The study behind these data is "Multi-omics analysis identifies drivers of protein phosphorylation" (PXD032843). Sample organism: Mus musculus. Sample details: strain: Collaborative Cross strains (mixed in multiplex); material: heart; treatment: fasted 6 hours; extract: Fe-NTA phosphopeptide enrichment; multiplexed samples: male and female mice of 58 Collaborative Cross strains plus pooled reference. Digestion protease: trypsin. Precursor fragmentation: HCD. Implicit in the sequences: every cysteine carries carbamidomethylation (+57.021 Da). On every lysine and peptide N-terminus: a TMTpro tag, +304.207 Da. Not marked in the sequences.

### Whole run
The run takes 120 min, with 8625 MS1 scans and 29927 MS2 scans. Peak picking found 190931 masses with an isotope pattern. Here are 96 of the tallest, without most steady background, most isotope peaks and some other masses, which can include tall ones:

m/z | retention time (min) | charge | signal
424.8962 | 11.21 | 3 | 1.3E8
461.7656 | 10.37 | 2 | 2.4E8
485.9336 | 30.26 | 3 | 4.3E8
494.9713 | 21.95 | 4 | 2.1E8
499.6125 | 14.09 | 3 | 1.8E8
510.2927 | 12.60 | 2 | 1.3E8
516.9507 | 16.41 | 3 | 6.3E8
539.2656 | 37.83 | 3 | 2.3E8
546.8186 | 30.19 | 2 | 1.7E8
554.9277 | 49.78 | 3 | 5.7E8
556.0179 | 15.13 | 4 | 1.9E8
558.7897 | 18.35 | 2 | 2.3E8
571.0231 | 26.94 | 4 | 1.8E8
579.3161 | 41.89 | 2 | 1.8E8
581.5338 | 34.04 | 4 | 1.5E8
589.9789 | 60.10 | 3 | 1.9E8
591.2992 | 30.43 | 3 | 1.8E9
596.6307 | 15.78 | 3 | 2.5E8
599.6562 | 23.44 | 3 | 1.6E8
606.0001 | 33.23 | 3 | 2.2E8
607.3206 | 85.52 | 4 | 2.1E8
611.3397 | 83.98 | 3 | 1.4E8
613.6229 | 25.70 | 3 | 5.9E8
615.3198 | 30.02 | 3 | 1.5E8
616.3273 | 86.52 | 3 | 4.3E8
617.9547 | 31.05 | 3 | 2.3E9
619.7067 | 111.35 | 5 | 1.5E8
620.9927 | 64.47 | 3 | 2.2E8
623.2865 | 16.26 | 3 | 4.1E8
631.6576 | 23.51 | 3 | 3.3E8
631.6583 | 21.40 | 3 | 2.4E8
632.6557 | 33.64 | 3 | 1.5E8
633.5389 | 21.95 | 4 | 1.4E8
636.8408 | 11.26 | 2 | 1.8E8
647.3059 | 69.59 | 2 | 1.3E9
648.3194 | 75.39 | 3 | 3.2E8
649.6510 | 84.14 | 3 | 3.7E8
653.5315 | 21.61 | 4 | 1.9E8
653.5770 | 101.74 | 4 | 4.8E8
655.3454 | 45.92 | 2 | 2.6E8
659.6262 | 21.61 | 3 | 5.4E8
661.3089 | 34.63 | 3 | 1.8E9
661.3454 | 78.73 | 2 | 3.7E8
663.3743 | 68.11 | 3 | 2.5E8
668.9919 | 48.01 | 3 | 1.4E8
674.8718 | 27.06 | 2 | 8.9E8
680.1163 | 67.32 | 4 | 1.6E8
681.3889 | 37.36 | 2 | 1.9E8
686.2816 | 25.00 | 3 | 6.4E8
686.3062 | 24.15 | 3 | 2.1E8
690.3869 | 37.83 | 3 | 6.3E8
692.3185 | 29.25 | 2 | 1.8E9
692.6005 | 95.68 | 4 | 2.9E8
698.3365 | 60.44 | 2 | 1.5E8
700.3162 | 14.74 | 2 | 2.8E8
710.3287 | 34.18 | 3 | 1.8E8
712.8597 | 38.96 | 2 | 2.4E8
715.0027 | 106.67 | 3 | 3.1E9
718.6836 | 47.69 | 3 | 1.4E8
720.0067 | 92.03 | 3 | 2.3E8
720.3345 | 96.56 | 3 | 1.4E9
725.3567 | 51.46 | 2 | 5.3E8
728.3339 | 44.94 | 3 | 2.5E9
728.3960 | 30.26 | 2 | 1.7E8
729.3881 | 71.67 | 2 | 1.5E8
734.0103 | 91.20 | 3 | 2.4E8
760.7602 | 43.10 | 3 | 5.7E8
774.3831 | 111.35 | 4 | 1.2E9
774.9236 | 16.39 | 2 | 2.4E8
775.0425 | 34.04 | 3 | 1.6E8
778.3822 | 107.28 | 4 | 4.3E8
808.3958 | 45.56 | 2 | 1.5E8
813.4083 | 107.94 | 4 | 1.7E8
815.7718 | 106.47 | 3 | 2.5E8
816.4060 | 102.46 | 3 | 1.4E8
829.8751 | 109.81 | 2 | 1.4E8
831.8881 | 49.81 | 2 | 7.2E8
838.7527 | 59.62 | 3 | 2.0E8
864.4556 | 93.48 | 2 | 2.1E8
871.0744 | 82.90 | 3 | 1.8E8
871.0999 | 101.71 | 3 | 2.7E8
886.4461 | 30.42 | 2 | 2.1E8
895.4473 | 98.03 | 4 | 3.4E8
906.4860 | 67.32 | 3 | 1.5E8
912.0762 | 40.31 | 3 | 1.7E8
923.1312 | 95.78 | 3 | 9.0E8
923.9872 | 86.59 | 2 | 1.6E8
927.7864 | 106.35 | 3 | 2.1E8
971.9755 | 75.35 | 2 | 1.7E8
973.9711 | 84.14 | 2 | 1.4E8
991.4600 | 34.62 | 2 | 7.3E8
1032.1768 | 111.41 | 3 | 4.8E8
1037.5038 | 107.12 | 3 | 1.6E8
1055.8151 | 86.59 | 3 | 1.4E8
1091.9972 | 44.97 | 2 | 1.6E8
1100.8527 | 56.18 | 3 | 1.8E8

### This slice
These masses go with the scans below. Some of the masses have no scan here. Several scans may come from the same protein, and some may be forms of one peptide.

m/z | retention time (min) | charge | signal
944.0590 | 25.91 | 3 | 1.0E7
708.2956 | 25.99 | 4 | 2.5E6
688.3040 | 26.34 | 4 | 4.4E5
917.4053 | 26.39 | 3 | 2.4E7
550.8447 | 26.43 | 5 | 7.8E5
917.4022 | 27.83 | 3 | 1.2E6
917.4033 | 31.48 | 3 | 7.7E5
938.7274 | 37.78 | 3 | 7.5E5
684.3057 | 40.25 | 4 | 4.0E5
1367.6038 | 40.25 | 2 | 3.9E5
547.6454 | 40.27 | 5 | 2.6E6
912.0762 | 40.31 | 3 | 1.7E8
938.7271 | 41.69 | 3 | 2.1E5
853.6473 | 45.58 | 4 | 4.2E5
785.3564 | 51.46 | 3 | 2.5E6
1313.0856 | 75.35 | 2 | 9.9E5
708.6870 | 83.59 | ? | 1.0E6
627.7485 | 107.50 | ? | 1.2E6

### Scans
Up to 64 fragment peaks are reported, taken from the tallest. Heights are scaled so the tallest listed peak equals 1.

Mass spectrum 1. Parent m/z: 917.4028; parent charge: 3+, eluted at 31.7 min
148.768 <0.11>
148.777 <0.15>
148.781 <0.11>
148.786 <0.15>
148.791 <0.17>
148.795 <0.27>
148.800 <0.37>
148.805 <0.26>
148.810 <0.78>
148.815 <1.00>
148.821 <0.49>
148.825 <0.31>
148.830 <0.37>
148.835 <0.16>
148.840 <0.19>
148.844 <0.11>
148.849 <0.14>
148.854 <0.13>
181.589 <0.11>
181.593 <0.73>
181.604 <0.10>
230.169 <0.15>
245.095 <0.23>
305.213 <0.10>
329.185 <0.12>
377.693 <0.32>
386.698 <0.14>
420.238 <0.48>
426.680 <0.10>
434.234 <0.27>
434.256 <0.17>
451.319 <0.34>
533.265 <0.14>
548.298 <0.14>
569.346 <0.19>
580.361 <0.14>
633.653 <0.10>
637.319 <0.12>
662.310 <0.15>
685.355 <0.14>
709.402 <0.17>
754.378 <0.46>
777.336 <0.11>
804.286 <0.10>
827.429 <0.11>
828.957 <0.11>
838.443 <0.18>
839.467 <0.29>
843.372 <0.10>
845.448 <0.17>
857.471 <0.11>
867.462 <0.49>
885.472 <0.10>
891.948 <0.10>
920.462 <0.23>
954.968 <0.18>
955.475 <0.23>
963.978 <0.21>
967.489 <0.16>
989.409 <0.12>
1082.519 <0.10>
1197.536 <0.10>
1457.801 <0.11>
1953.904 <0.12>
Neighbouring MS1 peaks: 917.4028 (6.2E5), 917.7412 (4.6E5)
Fragment matches: y1 = 451.319 | y2 = 580.361 | y3 = 709.402 | y4 = 838.443 | y5 = 967.489 | y6 = 1082.519 | y7 = 1197.536 | b1 = 434.256 | b3 = 548.298 | b4 = 685.355 | b5++ = 426.680 | b11++ = 777.336 | b5-H3PO4 = 754.378 | b5-H3PO4++ = 377.693 | b6-H3PO4 = 867.462 | b6-H3PO4++ = 434.234 | b13-H3PO4++ = 843.372 | tag ion = 305.213
Assignment: EGGHS[+79.9663]LPM[+15.9949]SQEDDEEEEK
ID confidence: probable

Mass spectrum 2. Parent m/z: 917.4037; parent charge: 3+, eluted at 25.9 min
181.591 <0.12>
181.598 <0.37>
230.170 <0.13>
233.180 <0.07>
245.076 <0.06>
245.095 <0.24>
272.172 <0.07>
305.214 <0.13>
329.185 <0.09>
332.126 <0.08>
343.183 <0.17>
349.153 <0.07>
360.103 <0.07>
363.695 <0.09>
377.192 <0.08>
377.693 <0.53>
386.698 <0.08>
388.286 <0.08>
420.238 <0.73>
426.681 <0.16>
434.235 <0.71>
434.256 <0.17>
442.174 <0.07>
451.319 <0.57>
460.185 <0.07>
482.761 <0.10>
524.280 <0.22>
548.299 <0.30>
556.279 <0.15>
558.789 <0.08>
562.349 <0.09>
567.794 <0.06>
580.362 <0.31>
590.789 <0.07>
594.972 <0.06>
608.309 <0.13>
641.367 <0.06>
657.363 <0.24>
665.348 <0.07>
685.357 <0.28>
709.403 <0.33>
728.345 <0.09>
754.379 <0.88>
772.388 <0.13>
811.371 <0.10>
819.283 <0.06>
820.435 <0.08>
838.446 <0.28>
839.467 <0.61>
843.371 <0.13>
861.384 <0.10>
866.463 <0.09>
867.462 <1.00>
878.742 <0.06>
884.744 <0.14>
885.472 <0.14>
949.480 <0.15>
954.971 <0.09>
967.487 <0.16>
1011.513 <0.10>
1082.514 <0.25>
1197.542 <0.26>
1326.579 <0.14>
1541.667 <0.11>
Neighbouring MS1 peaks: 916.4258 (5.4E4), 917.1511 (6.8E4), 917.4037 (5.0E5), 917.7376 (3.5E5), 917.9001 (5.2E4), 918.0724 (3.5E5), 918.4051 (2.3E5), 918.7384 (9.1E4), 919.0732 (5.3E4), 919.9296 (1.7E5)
Same precursor as scan 1, but 6 min earlier. Shared peaks include that scan's b5++, y1, y2, y3, y4, y5, y6 and y7.
Fragment matches: y1 = 451.319 | y2 = 580.362 | y3 = 709.403 | y4 = 838.446 | y5 = 967.487 | y6 = 1082.514 | y7 = 1197.542 | y8 = 1326.579 | y10 = 1541.667 | b1 = 434.256 | b3 = 548.299 | b4 = 685.357 | b4++ = 343.183 | b5++ = 426.681 | y2-H2O = 562.349 | y4-H2O = 820.435 | y5-H2O = 949.480 | b5-H3PO4 = 754.379 | b5-H3PO4++ = 377.693 | b6-H3PO4 = 867.462 | b6-H3PO4++ = 434.235 | b7-H3PO4++ = 482.761 | b8-H3PO4++ = 556.279 | b11-H3PO4++ = 728.345 | b13-H3PO4++ = 843.371 | a4 = 657.363 | precursor-H3PO4+++ = 884.744 | ED internal = 245.076 | PM[+15.9949] internal = 245.095 | PM[+15.9949]S internal = 332.126 | EDD internal = 360.103 | PM[+15.9949]SQ internal = 460.185 | tag ion = 305.214
Assignment: EGGHS[+79.9663]LPM[+15.9949]SQEDDEEEEK
ID confidence: confident

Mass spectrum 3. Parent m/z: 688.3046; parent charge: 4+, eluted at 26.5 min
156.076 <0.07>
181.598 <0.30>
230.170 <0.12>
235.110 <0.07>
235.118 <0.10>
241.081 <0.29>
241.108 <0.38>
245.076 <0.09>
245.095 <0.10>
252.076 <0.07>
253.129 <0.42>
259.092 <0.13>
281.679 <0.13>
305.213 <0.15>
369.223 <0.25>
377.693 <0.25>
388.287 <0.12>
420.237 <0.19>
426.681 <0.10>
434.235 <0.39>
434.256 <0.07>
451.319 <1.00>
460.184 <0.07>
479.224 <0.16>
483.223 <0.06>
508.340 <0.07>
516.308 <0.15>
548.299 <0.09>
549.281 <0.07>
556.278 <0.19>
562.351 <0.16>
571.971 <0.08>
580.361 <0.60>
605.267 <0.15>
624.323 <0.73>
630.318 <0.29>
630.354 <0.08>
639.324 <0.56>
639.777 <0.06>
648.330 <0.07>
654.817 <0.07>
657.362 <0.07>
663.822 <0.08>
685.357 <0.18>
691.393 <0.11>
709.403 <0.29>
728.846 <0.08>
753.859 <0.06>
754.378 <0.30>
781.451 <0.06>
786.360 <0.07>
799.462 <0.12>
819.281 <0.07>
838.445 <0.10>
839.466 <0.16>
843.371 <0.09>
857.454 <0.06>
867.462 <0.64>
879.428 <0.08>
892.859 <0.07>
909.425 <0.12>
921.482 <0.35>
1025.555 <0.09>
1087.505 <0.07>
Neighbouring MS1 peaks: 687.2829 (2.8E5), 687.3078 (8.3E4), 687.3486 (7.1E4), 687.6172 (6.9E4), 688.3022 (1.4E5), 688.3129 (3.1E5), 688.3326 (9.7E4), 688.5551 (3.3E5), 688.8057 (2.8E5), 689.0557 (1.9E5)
Same neutral mass as scan 2, in a different charge state. Shared peaks include scan 2's b1, b3, b4, b5++, y1, y2, y3 and y4.
Fragment matches: y1 = 451.319 | y2 = 580.361 | y3 = 709.403 | y4 = 838.445 | b1 = 434.256 | b3 = 548.299 | b4 = 685.357 | b5++ = 426.681 | b6++ = 483.223 | b8++ = 605.267 | y2-H2O = 562.351 | y2-H2O++ = 281.679 | y3-H2O = 691.393 | b5-H3PO4 = 754.378 | b5-H3PO4++ = 377.693 | b6-H3PO4 = 867.462 | b6-H3PO4++ = 434.235 | b8-H3PO4++ = 556.278 | b9-H2O++ = 639.777 | b13-H3PO4++ = 843.371 | a4 = 657.362 | EE-H2O internal = 241.081 | ED internal = 245.076 | PM[+15.9949] internal = 245.095 | EE internal = 259.092 | PM[+15.9949]SQ internal = 460.184 | tag ion = 305.213
Assignment: EGGHS[+79.9663]LPM[+15.9949]SQEDDEEEEK
ID confidence: confident

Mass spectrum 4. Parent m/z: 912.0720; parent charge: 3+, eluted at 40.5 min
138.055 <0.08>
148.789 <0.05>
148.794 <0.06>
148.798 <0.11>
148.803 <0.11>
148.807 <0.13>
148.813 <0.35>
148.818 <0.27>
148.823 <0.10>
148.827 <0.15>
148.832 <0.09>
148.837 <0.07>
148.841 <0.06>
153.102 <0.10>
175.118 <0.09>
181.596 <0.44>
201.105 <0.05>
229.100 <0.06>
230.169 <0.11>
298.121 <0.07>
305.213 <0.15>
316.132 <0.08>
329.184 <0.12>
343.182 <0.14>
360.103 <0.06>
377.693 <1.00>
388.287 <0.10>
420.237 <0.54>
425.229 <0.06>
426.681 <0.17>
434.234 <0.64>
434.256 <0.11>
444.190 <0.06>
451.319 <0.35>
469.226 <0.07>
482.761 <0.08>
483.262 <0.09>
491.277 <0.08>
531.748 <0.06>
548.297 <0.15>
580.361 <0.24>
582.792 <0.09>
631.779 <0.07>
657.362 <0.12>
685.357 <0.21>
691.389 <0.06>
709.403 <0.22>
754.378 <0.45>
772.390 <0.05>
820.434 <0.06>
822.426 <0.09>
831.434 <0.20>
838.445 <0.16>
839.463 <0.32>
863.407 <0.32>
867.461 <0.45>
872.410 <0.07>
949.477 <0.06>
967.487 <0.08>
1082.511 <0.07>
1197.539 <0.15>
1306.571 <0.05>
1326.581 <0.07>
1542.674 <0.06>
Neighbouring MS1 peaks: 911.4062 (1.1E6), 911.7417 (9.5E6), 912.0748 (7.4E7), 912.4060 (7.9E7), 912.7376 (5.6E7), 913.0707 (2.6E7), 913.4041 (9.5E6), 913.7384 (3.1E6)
Against scan 1, the neutral mass is about 15.99 Da lighter. The peaks in common include that scan's b5++, y1, y2, y3, y4, y5, y6 and y7.
Fragment matches: y1 = 451.319 | y2 = 580.361 | y3 = 709.403 | y4 = 838.445 | y5 = 967.487 | y6 = 1082.511 | y7 = 1197.539 | y8 = 1326.581 | b1 = 434.256 | b2 = 491.277 | b3 = 548.297 | b4 = 685.357 | b4++ = 343.182 | b5++ = 426.681 | b7++ = 531.748 | y3-H2O = 691.389 | y4-H2O = 820.434 | y5-H2O = 949.477 | b5-H3PO4 = 754.378 | b5-H3PO4++ = 377.693 | b6-H3PO4 = 867.461 | b6-H3PO4++ = 434.234 | b7-H3PO4++ = 482.761 | b9-H2O++ = 631.779 | a4 = 657.362 | PM-CO internal = 201.105 | PM internal = 229.100 | PMS-H2O internal = 298.121 | PMS internal = 316.132 | EDD internal = 360.103 | PMSQ internal = 444.190 | tag ion = 305.213 | b7-H3PO4++ 13C = 483.262
Assignment: EGGHS[+79.9663]LPMSQEDDEEEEK
ID confidence: confident

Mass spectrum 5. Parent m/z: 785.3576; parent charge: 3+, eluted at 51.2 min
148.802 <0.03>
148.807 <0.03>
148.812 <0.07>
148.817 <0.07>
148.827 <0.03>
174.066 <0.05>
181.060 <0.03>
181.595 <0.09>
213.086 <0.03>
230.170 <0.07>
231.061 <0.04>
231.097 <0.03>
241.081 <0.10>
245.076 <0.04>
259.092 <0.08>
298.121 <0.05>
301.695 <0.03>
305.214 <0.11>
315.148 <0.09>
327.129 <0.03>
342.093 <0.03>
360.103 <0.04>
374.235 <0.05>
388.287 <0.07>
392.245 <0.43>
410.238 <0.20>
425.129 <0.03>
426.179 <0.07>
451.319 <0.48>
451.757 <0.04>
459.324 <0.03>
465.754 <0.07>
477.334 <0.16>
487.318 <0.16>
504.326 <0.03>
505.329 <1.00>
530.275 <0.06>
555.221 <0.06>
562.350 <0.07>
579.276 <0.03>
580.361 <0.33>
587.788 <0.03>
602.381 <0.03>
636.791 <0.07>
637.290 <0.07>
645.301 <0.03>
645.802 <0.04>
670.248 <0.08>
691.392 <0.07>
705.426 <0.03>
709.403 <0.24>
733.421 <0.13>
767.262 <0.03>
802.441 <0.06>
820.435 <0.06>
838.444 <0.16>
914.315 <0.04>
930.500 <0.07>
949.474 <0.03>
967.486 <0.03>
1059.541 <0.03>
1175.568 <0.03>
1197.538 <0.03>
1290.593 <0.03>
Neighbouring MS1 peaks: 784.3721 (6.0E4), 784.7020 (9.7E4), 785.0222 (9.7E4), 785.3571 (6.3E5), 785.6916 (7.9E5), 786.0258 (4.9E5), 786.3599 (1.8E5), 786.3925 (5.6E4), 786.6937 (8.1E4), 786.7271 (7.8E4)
Relative to scan 4, this peptide measures about 380.14 Da lighter. Recurring here: that scan's y1, y2, y3, y4, y5 and y7.
Fragment matches: y1 = 451.319 | y2 = 580.361 | y3 = 709.403 | y4 = 838.444 | y5 = 967.486 | y7 = 1197.538 | b1 = 392.245 | b2 = 505.329 | b3 = 602.381 | b4 = 733.421 | y2-H2O = 562.350 | y3-H2O = 691.392 | y4-H2O = 820.435 | y5-H2O = 949.474 | b2-H2O = 487.318 | b5-H3PO4 = 802.441 | b6-H3PO4 = 930.500 | b7-H3PO4 = 1059.541 | a2 = 477.334 | a4 = 705.426 | DD internal = 231.061 | EE-CO internal = 231.097 | EE-H2O internal = 241.081 | ED internal = 245.076 | EE internal = 259.092 | EDD-H2O internal = 342.093 | EDD internal = 360.103 | tag ion = 305.214
Assignment: SLPMS[+79.9663]QEDDEEEEK
ID confidence: confident

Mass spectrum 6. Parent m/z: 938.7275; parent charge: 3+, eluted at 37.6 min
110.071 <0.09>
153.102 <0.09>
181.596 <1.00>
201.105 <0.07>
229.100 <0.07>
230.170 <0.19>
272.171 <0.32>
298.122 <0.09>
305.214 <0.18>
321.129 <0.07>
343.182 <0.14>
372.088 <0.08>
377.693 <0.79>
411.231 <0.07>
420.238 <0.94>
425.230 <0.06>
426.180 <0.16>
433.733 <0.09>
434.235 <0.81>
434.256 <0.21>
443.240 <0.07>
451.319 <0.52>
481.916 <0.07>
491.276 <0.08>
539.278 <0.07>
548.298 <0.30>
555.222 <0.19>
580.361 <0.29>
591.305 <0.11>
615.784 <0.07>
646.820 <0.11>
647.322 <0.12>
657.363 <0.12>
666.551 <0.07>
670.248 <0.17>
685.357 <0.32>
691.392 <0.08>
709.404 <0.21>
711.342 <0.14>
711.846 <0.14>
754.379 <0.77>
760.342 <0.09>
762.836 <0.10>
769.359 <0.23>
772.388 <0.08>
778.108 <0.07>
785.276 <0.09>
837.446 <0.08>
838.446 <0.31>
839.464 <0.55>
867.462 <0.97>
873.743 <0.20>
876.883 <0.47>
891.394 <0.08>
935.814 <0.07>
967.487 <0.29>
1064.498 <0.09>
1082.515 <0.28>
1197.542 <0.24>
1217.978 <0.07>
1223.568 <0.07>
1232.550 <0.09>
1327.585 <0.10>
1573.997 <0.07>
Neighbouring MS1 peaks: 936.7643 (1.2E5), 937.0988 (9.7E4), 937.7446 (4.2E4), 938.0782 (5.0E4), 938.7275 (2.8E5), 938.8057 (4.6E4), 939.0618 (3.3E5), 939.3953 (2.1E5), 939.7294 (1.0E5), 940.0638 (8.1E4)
Against scan 4, this peptide measures about 79.97 Da heavier. Shared peaks include that scan's b4++, y1, y2, y3, y4, y5, y6 and y7.
Fragment matches: y1 = 451.319 | y2 = 580.361 | y3 = 709.404 | y4 = 838.446 | y5 = 967.487 | y6 = 1082.515 | y7 = 1197.542 | b1 = 434.256 | b2 = 491.276 | b3 = 548.298 | b4 = 685.357 | b4++ = 343.182 | y3-H2O = 691.392 | y6-H2O = 1064.498 | b5-H3PO4 = 754.379 | b5-H3PO4++ = 377.693 | b6-H3PO4 = 867.462 | b6-H3PO4++ = 434.235 | a4 = 657.363 | PM-CO internal = 201.105 | PM internal = 229.100 | imm. H = 110.071 | tag ion = 305.214
Assignment: EGGHS[+79.9663]LPMS[+79.9663]QEDDEEEEK
ID confidence: confident

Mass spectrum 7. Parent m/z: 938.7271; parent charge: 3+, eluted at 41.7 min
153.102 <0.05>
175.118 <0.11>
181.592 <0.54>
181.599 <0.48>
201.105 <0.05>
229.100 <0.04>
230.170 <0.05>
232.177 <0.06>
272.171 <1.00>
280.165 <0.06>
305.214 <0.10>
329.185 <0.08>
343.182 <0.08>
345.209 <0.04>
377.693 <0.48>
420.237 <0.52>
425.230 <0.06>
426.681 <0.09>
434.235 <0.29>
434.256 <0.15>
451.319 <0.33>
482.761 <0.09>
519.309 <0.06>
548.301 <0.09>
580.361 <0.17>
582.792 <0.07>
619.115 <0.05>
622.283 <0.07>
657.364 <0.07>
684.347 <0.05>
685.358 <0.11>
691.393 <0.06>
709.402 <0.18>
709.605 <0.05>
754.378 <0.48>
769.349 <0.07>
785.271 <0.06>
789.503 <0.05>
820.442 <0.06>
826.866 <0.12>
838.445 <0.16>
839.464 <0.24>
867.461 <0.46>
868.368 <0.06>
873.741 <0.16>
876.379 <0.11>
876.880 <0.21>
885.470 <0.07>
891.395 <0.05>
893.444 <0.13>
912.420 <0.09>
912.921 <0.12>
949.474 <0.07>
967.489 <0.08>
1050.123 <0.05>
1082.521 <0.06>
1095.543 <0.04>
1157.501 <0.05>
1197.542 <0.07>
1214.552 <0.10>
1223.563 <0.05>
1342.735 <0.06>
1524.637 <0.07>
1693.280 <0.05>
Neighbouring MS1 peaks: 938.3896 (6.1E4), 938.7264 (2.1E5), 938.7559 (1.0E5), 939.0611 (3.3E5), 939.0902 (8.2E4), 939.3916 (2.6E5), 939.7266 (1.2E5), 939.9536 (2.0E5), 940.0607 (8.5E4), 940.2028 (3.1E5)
The same precursor as scan 6, but 4 min later. Shared peaks include scan 6's b4++, y1, y2, y3, y4, y5, y6 and y7.
Fragment matches: y1 = 451.319 | y2 = 580.361 | y3 = 709.402 | y4 = 838.445 | y5 = 967.489 | y6 = 1082.521 | y7 = 1197.542 | b1 = 434.256 | b3 = 548.301 | b4 = 685.358 | b4++ = 343.182 | b5++ = 426.681 | y3-H2O = 691.393 | y4-H2O = 820.442 | y5-H2O = 949.474 | y12-H3PO4++ = 876.379 | b5-H3PO4 = 754.378 | b5-H3PO4++ = 377.693 | b6-H3PO4 = 867.461 | b6-H3PO4++ = 434.235 | b7-H3PO4++ = 482.761 | a4 = 657.364 | PM-CO internal = 201.105 | PM internal = 229.100 | tag ion = 305.214 | y12-H3PO4++ 13C = 876.880
Assignment: EGGHS[+79.9663]LPMS[+79.9663]QEDDEEEEK
ID confidence: confident

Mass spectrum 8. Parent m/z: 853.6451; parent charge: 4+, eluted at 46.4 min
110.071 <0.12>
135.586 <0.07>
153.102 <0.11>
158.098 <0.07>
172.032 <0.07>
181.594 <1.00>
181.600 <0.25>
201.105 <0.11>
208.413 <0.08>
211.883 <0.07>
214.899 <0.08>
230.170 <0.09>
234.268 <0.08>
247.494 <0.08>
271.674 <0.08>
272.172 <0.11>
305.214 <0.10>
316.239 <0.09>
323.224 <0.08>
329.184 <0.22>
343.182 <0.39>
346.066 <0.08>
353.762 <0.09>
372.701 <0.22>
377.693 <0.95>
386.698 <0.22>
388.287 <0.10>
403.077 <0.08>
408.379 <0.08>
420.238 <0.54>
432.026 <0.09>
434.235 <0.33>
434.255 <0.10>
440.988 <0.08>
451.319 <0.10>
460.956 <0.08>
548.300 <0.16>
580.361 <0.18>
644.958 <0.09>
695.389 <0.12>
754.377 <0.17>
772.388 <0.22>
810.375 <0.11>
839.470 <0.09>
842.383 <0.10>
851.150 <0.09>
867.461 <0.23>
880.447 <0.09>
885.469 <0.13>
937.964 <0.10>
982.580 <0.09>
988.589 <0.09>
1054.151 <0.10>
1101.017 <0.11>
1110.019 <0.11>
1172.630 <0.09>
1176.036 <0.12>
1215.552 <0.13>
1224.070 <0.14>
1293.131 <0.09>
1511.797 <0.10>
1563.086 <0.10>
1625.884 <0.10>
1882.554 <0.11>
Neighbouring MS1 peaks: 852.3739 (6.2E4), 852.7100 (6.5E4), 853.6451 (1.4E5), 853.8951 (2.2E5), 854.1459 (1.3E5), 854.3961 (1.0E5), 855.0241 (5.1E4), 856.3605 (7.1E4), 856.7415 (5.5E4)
Compared with scan 6, the neutral mass is about 597.39 Da heavier. Recurring here: scan 6's b1, b3, b4++, y1 and y2.
Fragment matches: y1 = 451.319 | y2 = 580.361 | y3 = 695.389 | b1 = 434.255 | b3 = 548.300 | b4++ = 343.182 | b5 = 772.388 | b5++ = 386.698 | b6 = 885.469 | y13-H3PO4++ = 1101.017 | b5-H2O = 754.377 | b5-H2O++ = 377.693 | b6-H2O = 867.461 | b6-H2O++ = 434.235 | imm. H = 110.071 | tag ion = 305.214
Assignment: EGGHSLPMS[+79.9663]Q[+0.9840]EDDEEEEKDEK
ID confidence: possible
Other possibilities: EGGHSLPMS[+79.9663]QEDDEEEEKDEK picked at isotope +1, unlikely
The 1 Da shift has two readings: isotope or deamidation.

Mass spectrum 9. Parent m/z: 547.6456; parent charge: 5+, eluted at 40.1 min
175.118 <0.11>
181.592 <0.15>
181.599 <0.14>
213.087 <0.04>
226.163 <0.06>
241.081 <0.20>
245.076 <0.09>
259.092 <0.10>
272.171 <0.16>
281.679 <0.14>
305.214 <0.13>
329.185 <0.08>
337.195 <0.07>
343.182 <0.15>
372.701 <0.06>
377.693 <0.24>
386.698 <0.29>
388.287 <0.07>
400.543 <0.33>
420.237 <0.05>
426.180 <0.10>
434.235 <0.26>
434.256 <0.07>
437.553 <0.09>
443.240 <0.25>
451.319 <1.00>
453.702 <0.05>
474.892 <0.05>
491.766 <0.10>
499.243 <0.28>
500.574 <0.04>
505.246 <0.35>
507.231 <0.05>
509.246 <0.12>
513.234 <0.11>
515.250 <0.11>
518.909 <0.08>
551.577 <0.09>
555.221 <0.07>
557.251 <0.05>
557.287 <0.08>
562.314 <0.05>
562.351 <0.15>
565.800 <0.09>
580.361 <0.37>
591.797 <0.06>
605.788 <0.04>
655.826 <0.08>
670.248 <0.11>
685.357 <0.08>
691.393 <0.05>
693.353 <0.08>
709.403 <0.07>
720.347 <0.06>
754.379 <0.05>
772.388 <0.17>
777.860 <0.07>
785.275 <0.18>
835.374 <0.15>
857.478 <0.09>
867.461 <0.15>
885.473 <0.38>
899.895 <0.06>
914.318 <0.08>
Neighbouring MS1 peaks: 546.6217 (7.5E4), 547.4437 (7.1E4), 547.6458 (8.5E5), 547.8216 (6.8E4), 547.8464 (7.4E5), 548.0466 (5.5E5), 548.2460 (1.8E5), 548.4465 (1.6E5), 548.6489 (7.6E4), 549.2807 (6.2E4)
Same neutral mass as scan 4, in a different charge state and at about the same time. A modification may sit on another residue here, which would move the fragments between the two sites. Shared peaks include scan 4's b1, b4, b4++, y1, y2 and y3.
Fragment matches: y1 = 451.319 | y1++ = 226.163 | y2 = 580.361 | y3 = 709.403 | b1 = 434.256 | b4 = 685.357 | b4++ = 343.182 | b5 = 772.388 | b5++ = 386.698 | b6 = 885.473 | b6++ = 443.240 | b7++ = 491.766 | b8++ = 557.287 | y2-H2O = 562.351 | y2-H2O++ = 281.679 | y3-H2O = 691.393 | b5-H2O = 754.379 | b5-H2O++ = 377.693 | b6-H2O = 867.461 | b6-H2O++ = 434.235 | b9-H3PO4++ = 591.797 | b10-H3PO4++ = 655.826 | b11-H3PO4++ = 720.347 | b12-H3PO4++ = 777.860 | b13-H3PO4++ = 835.374 | b14-H3PO4++ = 899.895 | a6 = 857.478 | EE-H2O internal = 241.081 | ED internal = 245.076 | EE internal = 259.092 | tag ion = 305.214
Assignment: EGGHSLPMS[+79.9663]QEDDEEEEK
ID confidence: confident

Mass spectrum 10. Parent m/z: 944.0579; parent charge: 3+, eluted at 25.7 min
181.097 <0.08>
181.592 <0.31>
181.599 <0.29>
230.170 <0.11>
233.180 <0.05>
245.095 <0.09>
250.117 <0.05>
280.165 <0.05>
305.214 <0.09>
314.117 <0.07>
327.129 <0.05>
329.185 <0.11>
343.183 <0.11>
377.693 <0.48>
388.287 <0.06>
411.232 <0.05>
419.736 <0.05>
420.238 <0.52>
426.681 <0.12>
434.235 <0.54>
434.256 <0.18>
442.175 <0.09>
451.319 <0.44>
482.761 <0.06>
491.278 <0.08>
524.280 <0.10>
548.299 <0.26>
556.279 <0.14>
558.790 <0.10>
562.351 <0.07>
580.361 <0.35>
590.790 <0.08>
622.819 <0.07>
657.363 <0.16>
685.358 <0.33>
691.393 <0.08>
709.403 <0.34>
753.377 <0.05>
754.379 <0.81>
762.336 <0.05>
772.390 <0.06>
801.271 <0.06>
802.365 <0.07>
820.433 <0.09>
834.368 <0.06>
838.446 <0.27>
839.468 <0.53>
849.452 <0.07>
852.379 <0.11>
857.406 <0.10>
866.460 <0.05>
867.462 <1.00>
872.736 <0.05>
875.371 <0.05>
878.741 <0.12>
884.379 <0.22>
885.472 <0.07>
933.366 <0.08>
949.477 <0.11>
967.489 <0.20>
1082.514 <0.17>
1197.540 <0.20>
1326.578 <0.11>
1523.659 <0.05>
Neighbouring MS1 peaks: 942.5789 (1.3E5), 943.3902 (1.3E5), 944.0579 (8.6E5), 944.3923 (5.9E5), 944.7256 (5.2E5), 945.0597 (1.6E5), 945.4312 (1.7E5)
Relative to scan 3, the neutral mass is about 79.96 Da heavier. The peaks in common include scan 3's b1, b3, b4, b5++, y1, y2, y3 and y4.
Fragment matches: y1 = 451.319 | y2 = 580.361 | y3 = 709.403 | y4 = 838.446 | y5 = 967.489 | y6 = 1082.514 | y7 = 1197.540 | y8 = 1326.578 | y12++ = 933.366 | b1 = 434.256 | b2 = 491.278 | b3 = 548.299 | b4 = 685.358 | b4++ = 343.183 | b5++ = 426.681 | y2-H2O = 562.351 | y3-H2O = 691.393 | y4-H2O = 820.433 | y5-H2O = 949.477 | y10-H3PO4 = 1523.659 | y10-H3PO4++ = 762.336 | y12-H3PO4++ = 884.379 | b5-H3PO4 = 754.379 | b5-H3PO4++ = 377.693 | b6-H3PO4 = 867.462 | b6-H3PO4++ = 434.235 | b7-H3PO4++ = 482.761 | b8-H3PO4++ = 556.279 | a4 = 657.363 | PM[+15.9949] internal = 245.095 | tag ion = 305.214
Assignment: EGGHS[+79.9663]LPM[+15.9949]S[+79.9663]QEDDEEEEK
ID confidence: confident

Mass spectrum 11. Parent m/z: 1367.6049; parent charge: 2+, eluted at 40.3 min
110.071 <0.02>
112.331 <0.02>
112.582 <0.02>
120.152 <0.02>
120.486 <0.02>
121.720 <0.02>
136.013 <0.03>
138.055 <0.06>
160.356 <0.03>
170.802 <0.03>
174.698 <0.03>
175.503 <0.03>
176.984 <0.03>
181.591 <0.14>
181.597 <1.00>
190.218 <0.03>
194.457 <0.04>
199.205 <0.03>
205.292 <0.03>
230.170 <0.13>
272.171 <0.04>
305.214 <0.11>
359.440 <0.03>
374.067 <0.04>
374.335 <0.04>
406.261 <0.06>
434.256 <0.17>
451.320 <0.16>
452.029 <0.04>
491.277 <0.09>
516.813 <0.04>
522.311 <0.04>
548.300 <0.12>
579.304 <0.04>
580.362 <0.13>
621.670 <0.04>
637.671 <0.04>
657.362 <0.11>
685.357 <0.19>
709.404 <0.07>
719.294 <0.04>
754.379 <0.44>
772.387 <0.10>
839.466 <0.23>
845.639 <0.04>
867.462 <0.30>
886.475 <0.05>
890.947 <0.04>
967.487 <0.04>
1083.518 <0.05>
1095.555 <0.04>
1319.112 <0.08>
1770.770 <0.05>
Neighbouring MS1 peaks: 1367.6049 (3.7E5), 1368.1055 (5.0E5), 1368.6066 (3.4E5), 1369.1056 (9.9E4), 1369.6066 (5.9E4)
The same neutral mass as scan 4, in a different charge state and at about the same time. A modification may sit on another residue here, which would move the fragments between the two sites. Shared peaks include scan 4's b1, b2, b3, b4, y1, y2, y3 and y5.
Fragment matches: y1 = 451.320 | y2 = 580.362 | y3 = 709.404 | y5 = 967.487 | b1 = 434.256 | b2 = 491.277 | b3 = 548.300 | b4 = 685.357 | b5 = 772.387 | b5-H2O = 754.379 | b6-H2O = 867.462 | b8-H2O = 1095.555 | a1 = 406.261 | a4 = 657.362 | imm. H = 110.071 | tag ion = 305.214
Assignment: EGGHSLPMS[+79.9663]QEDDEEEEK
ID confidence: probable
Other possibilities: EGGHS[+79.9663]LPMSQEDDEEEEK, unlikely
Same sequence; the site is what is uncertain.

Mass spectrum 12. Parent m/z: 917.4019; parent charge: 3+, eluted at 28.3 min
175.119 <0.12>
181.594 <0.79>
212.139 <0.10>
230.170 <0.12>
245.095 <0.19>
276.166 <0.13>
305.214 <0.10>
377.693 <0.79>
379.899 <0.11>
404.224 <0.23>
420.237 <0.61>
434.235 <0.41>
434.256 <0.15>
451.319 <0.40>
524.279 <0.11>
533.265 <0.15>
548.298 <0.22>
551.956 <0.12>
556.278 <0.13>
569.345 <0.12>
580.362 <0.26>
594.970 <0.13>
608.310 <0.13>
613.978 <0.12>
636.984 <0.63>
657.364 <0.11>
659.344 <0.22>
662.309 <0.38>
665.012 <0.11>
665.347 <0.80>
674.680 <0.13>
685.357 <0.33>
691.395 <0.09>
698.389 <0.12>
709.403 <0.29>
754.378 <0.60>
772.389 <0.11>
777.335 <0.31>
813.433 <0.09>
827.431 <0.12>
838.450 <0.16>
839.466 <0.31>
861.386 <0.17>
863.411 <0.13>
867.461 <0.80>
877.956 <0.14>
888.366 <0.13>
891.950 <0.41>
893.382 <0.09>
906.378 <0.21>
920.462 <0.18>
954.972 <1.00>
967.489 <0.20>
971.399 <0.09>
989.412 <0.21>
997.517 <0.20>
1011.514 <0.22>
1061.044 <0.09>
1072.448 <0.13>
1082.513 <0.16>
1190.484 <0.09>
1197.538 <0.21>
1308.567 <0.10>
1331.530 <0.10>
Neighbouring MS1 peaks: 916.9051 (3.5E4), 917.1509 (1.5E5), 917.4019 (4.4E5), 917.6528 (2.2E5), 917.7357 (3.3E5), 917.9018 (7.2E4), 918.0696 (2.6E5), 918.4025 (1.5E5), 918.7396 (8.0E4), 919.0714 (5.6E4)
Same precursor as scan 1, but 3 min earlier. Shared peaks include scan 1's b11++, y1, y2, y3, y4, y5, y6 and y7.
Fragment matches: y1 = 451.319 | y2 = 580.362 | y3 = 709.403 | y4 = 838.450 | y5 = 967.489 | y6 = 1082.513 | y7 = 1197.538 | y12++ = 893.382 | b1 = 434.256 | b3 = 548.298 | b4 = 685.357 | b11++ = 777.335 | y3-H2O = 691.395 | y8-H2O = 1308.567 | y12-CH4SO++ = 861.386 | b5-H3PO4 = 754.378 | b5-H3PO4++ = 377.693 | b6-H3PO4 = 867.461 | b6-H3PO4++ = 434.235 | b8-H3PO4++ = 556.278 | a4 = 657.364 | tag ion = 305.214
Assignment: EGGHS[+79.9663]LPM[+15.9949]SQEDDEEEEK
ID confidence: confident

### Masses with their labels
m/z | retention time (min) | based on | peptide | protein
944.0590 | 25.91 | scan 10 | EGGHS[+79.9663]LPM[+15.9949]S[+79.9663]QEDDEEEEK | Hrc
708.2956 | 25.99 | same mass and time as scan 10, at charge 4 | EGGHS[+79.9663]LPM[+15.9949]S[+79.9663]QEDDEEEEK | Hrc
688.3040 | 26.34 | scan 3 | EGGHS[+79.9663]LPM[+15.9949]SQEDDEEEEK | Hrc
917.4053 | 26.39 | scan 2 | EGGHS[+79.9663]LPM[+15.9949]SQEDDEEEEK | Hrc
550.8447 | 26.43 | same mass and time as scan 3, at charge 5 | EGGHS[+79.9663]LPM[+15.9949]SQEDDEEEEK | Hrc
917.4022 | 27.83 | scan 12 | EGGHS[+79.9663]LPM[+15.9949]SQEDDEEEEK | Hrc
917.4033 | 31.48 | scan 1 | EGGHS[+79.9663]LPM[+15.9949]SQEDDEEEEK | Hrc
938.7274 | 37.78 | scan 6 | EGGHS[+79.9663]LPMS[+79.9663]QEDDEEEEK | Hrc
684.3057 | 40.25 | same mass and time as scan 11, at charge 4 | EGGHSLPMS[+79.9663]QEDDEEEEK (site uncertain) | Hrc
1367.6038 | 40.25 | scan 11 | EGGHSLPMS[+79.9663]QEDDEEEEK (site uncertain) | Hrc
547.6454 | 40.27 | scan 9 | EGGHSLPMS[+79.9663]QEDDEEEEK | Hrc
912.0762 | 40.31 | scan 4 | EGGHS[+79.9663]LPMSQEDDEEEEK | Hrc
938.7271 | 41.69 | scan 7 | EGGHS[+79.9663]LPMS[+79.9663]QEDDEEEEK | Hrc
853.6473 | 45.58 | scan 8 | EGGHSLPMS[+79.9663]Q[+0.9840]EDDEEEEKDEK (uncertain) | Hrc
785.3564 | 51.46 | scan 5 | SLPMS[+79.9663]QEDDEEEEK | Hrc
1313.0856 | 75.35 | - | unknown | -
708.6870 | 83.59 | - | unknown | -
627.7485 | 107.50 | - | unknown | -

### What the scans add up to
- Scans 1, 2, 3, 4, 5, 6, 7, 8, 9, 10, 11 and 12: 3 peptides of Histidine rich calcium binding protein (Hrc, G5E8J6). These scans cover residues 561-581 of its 738 residues.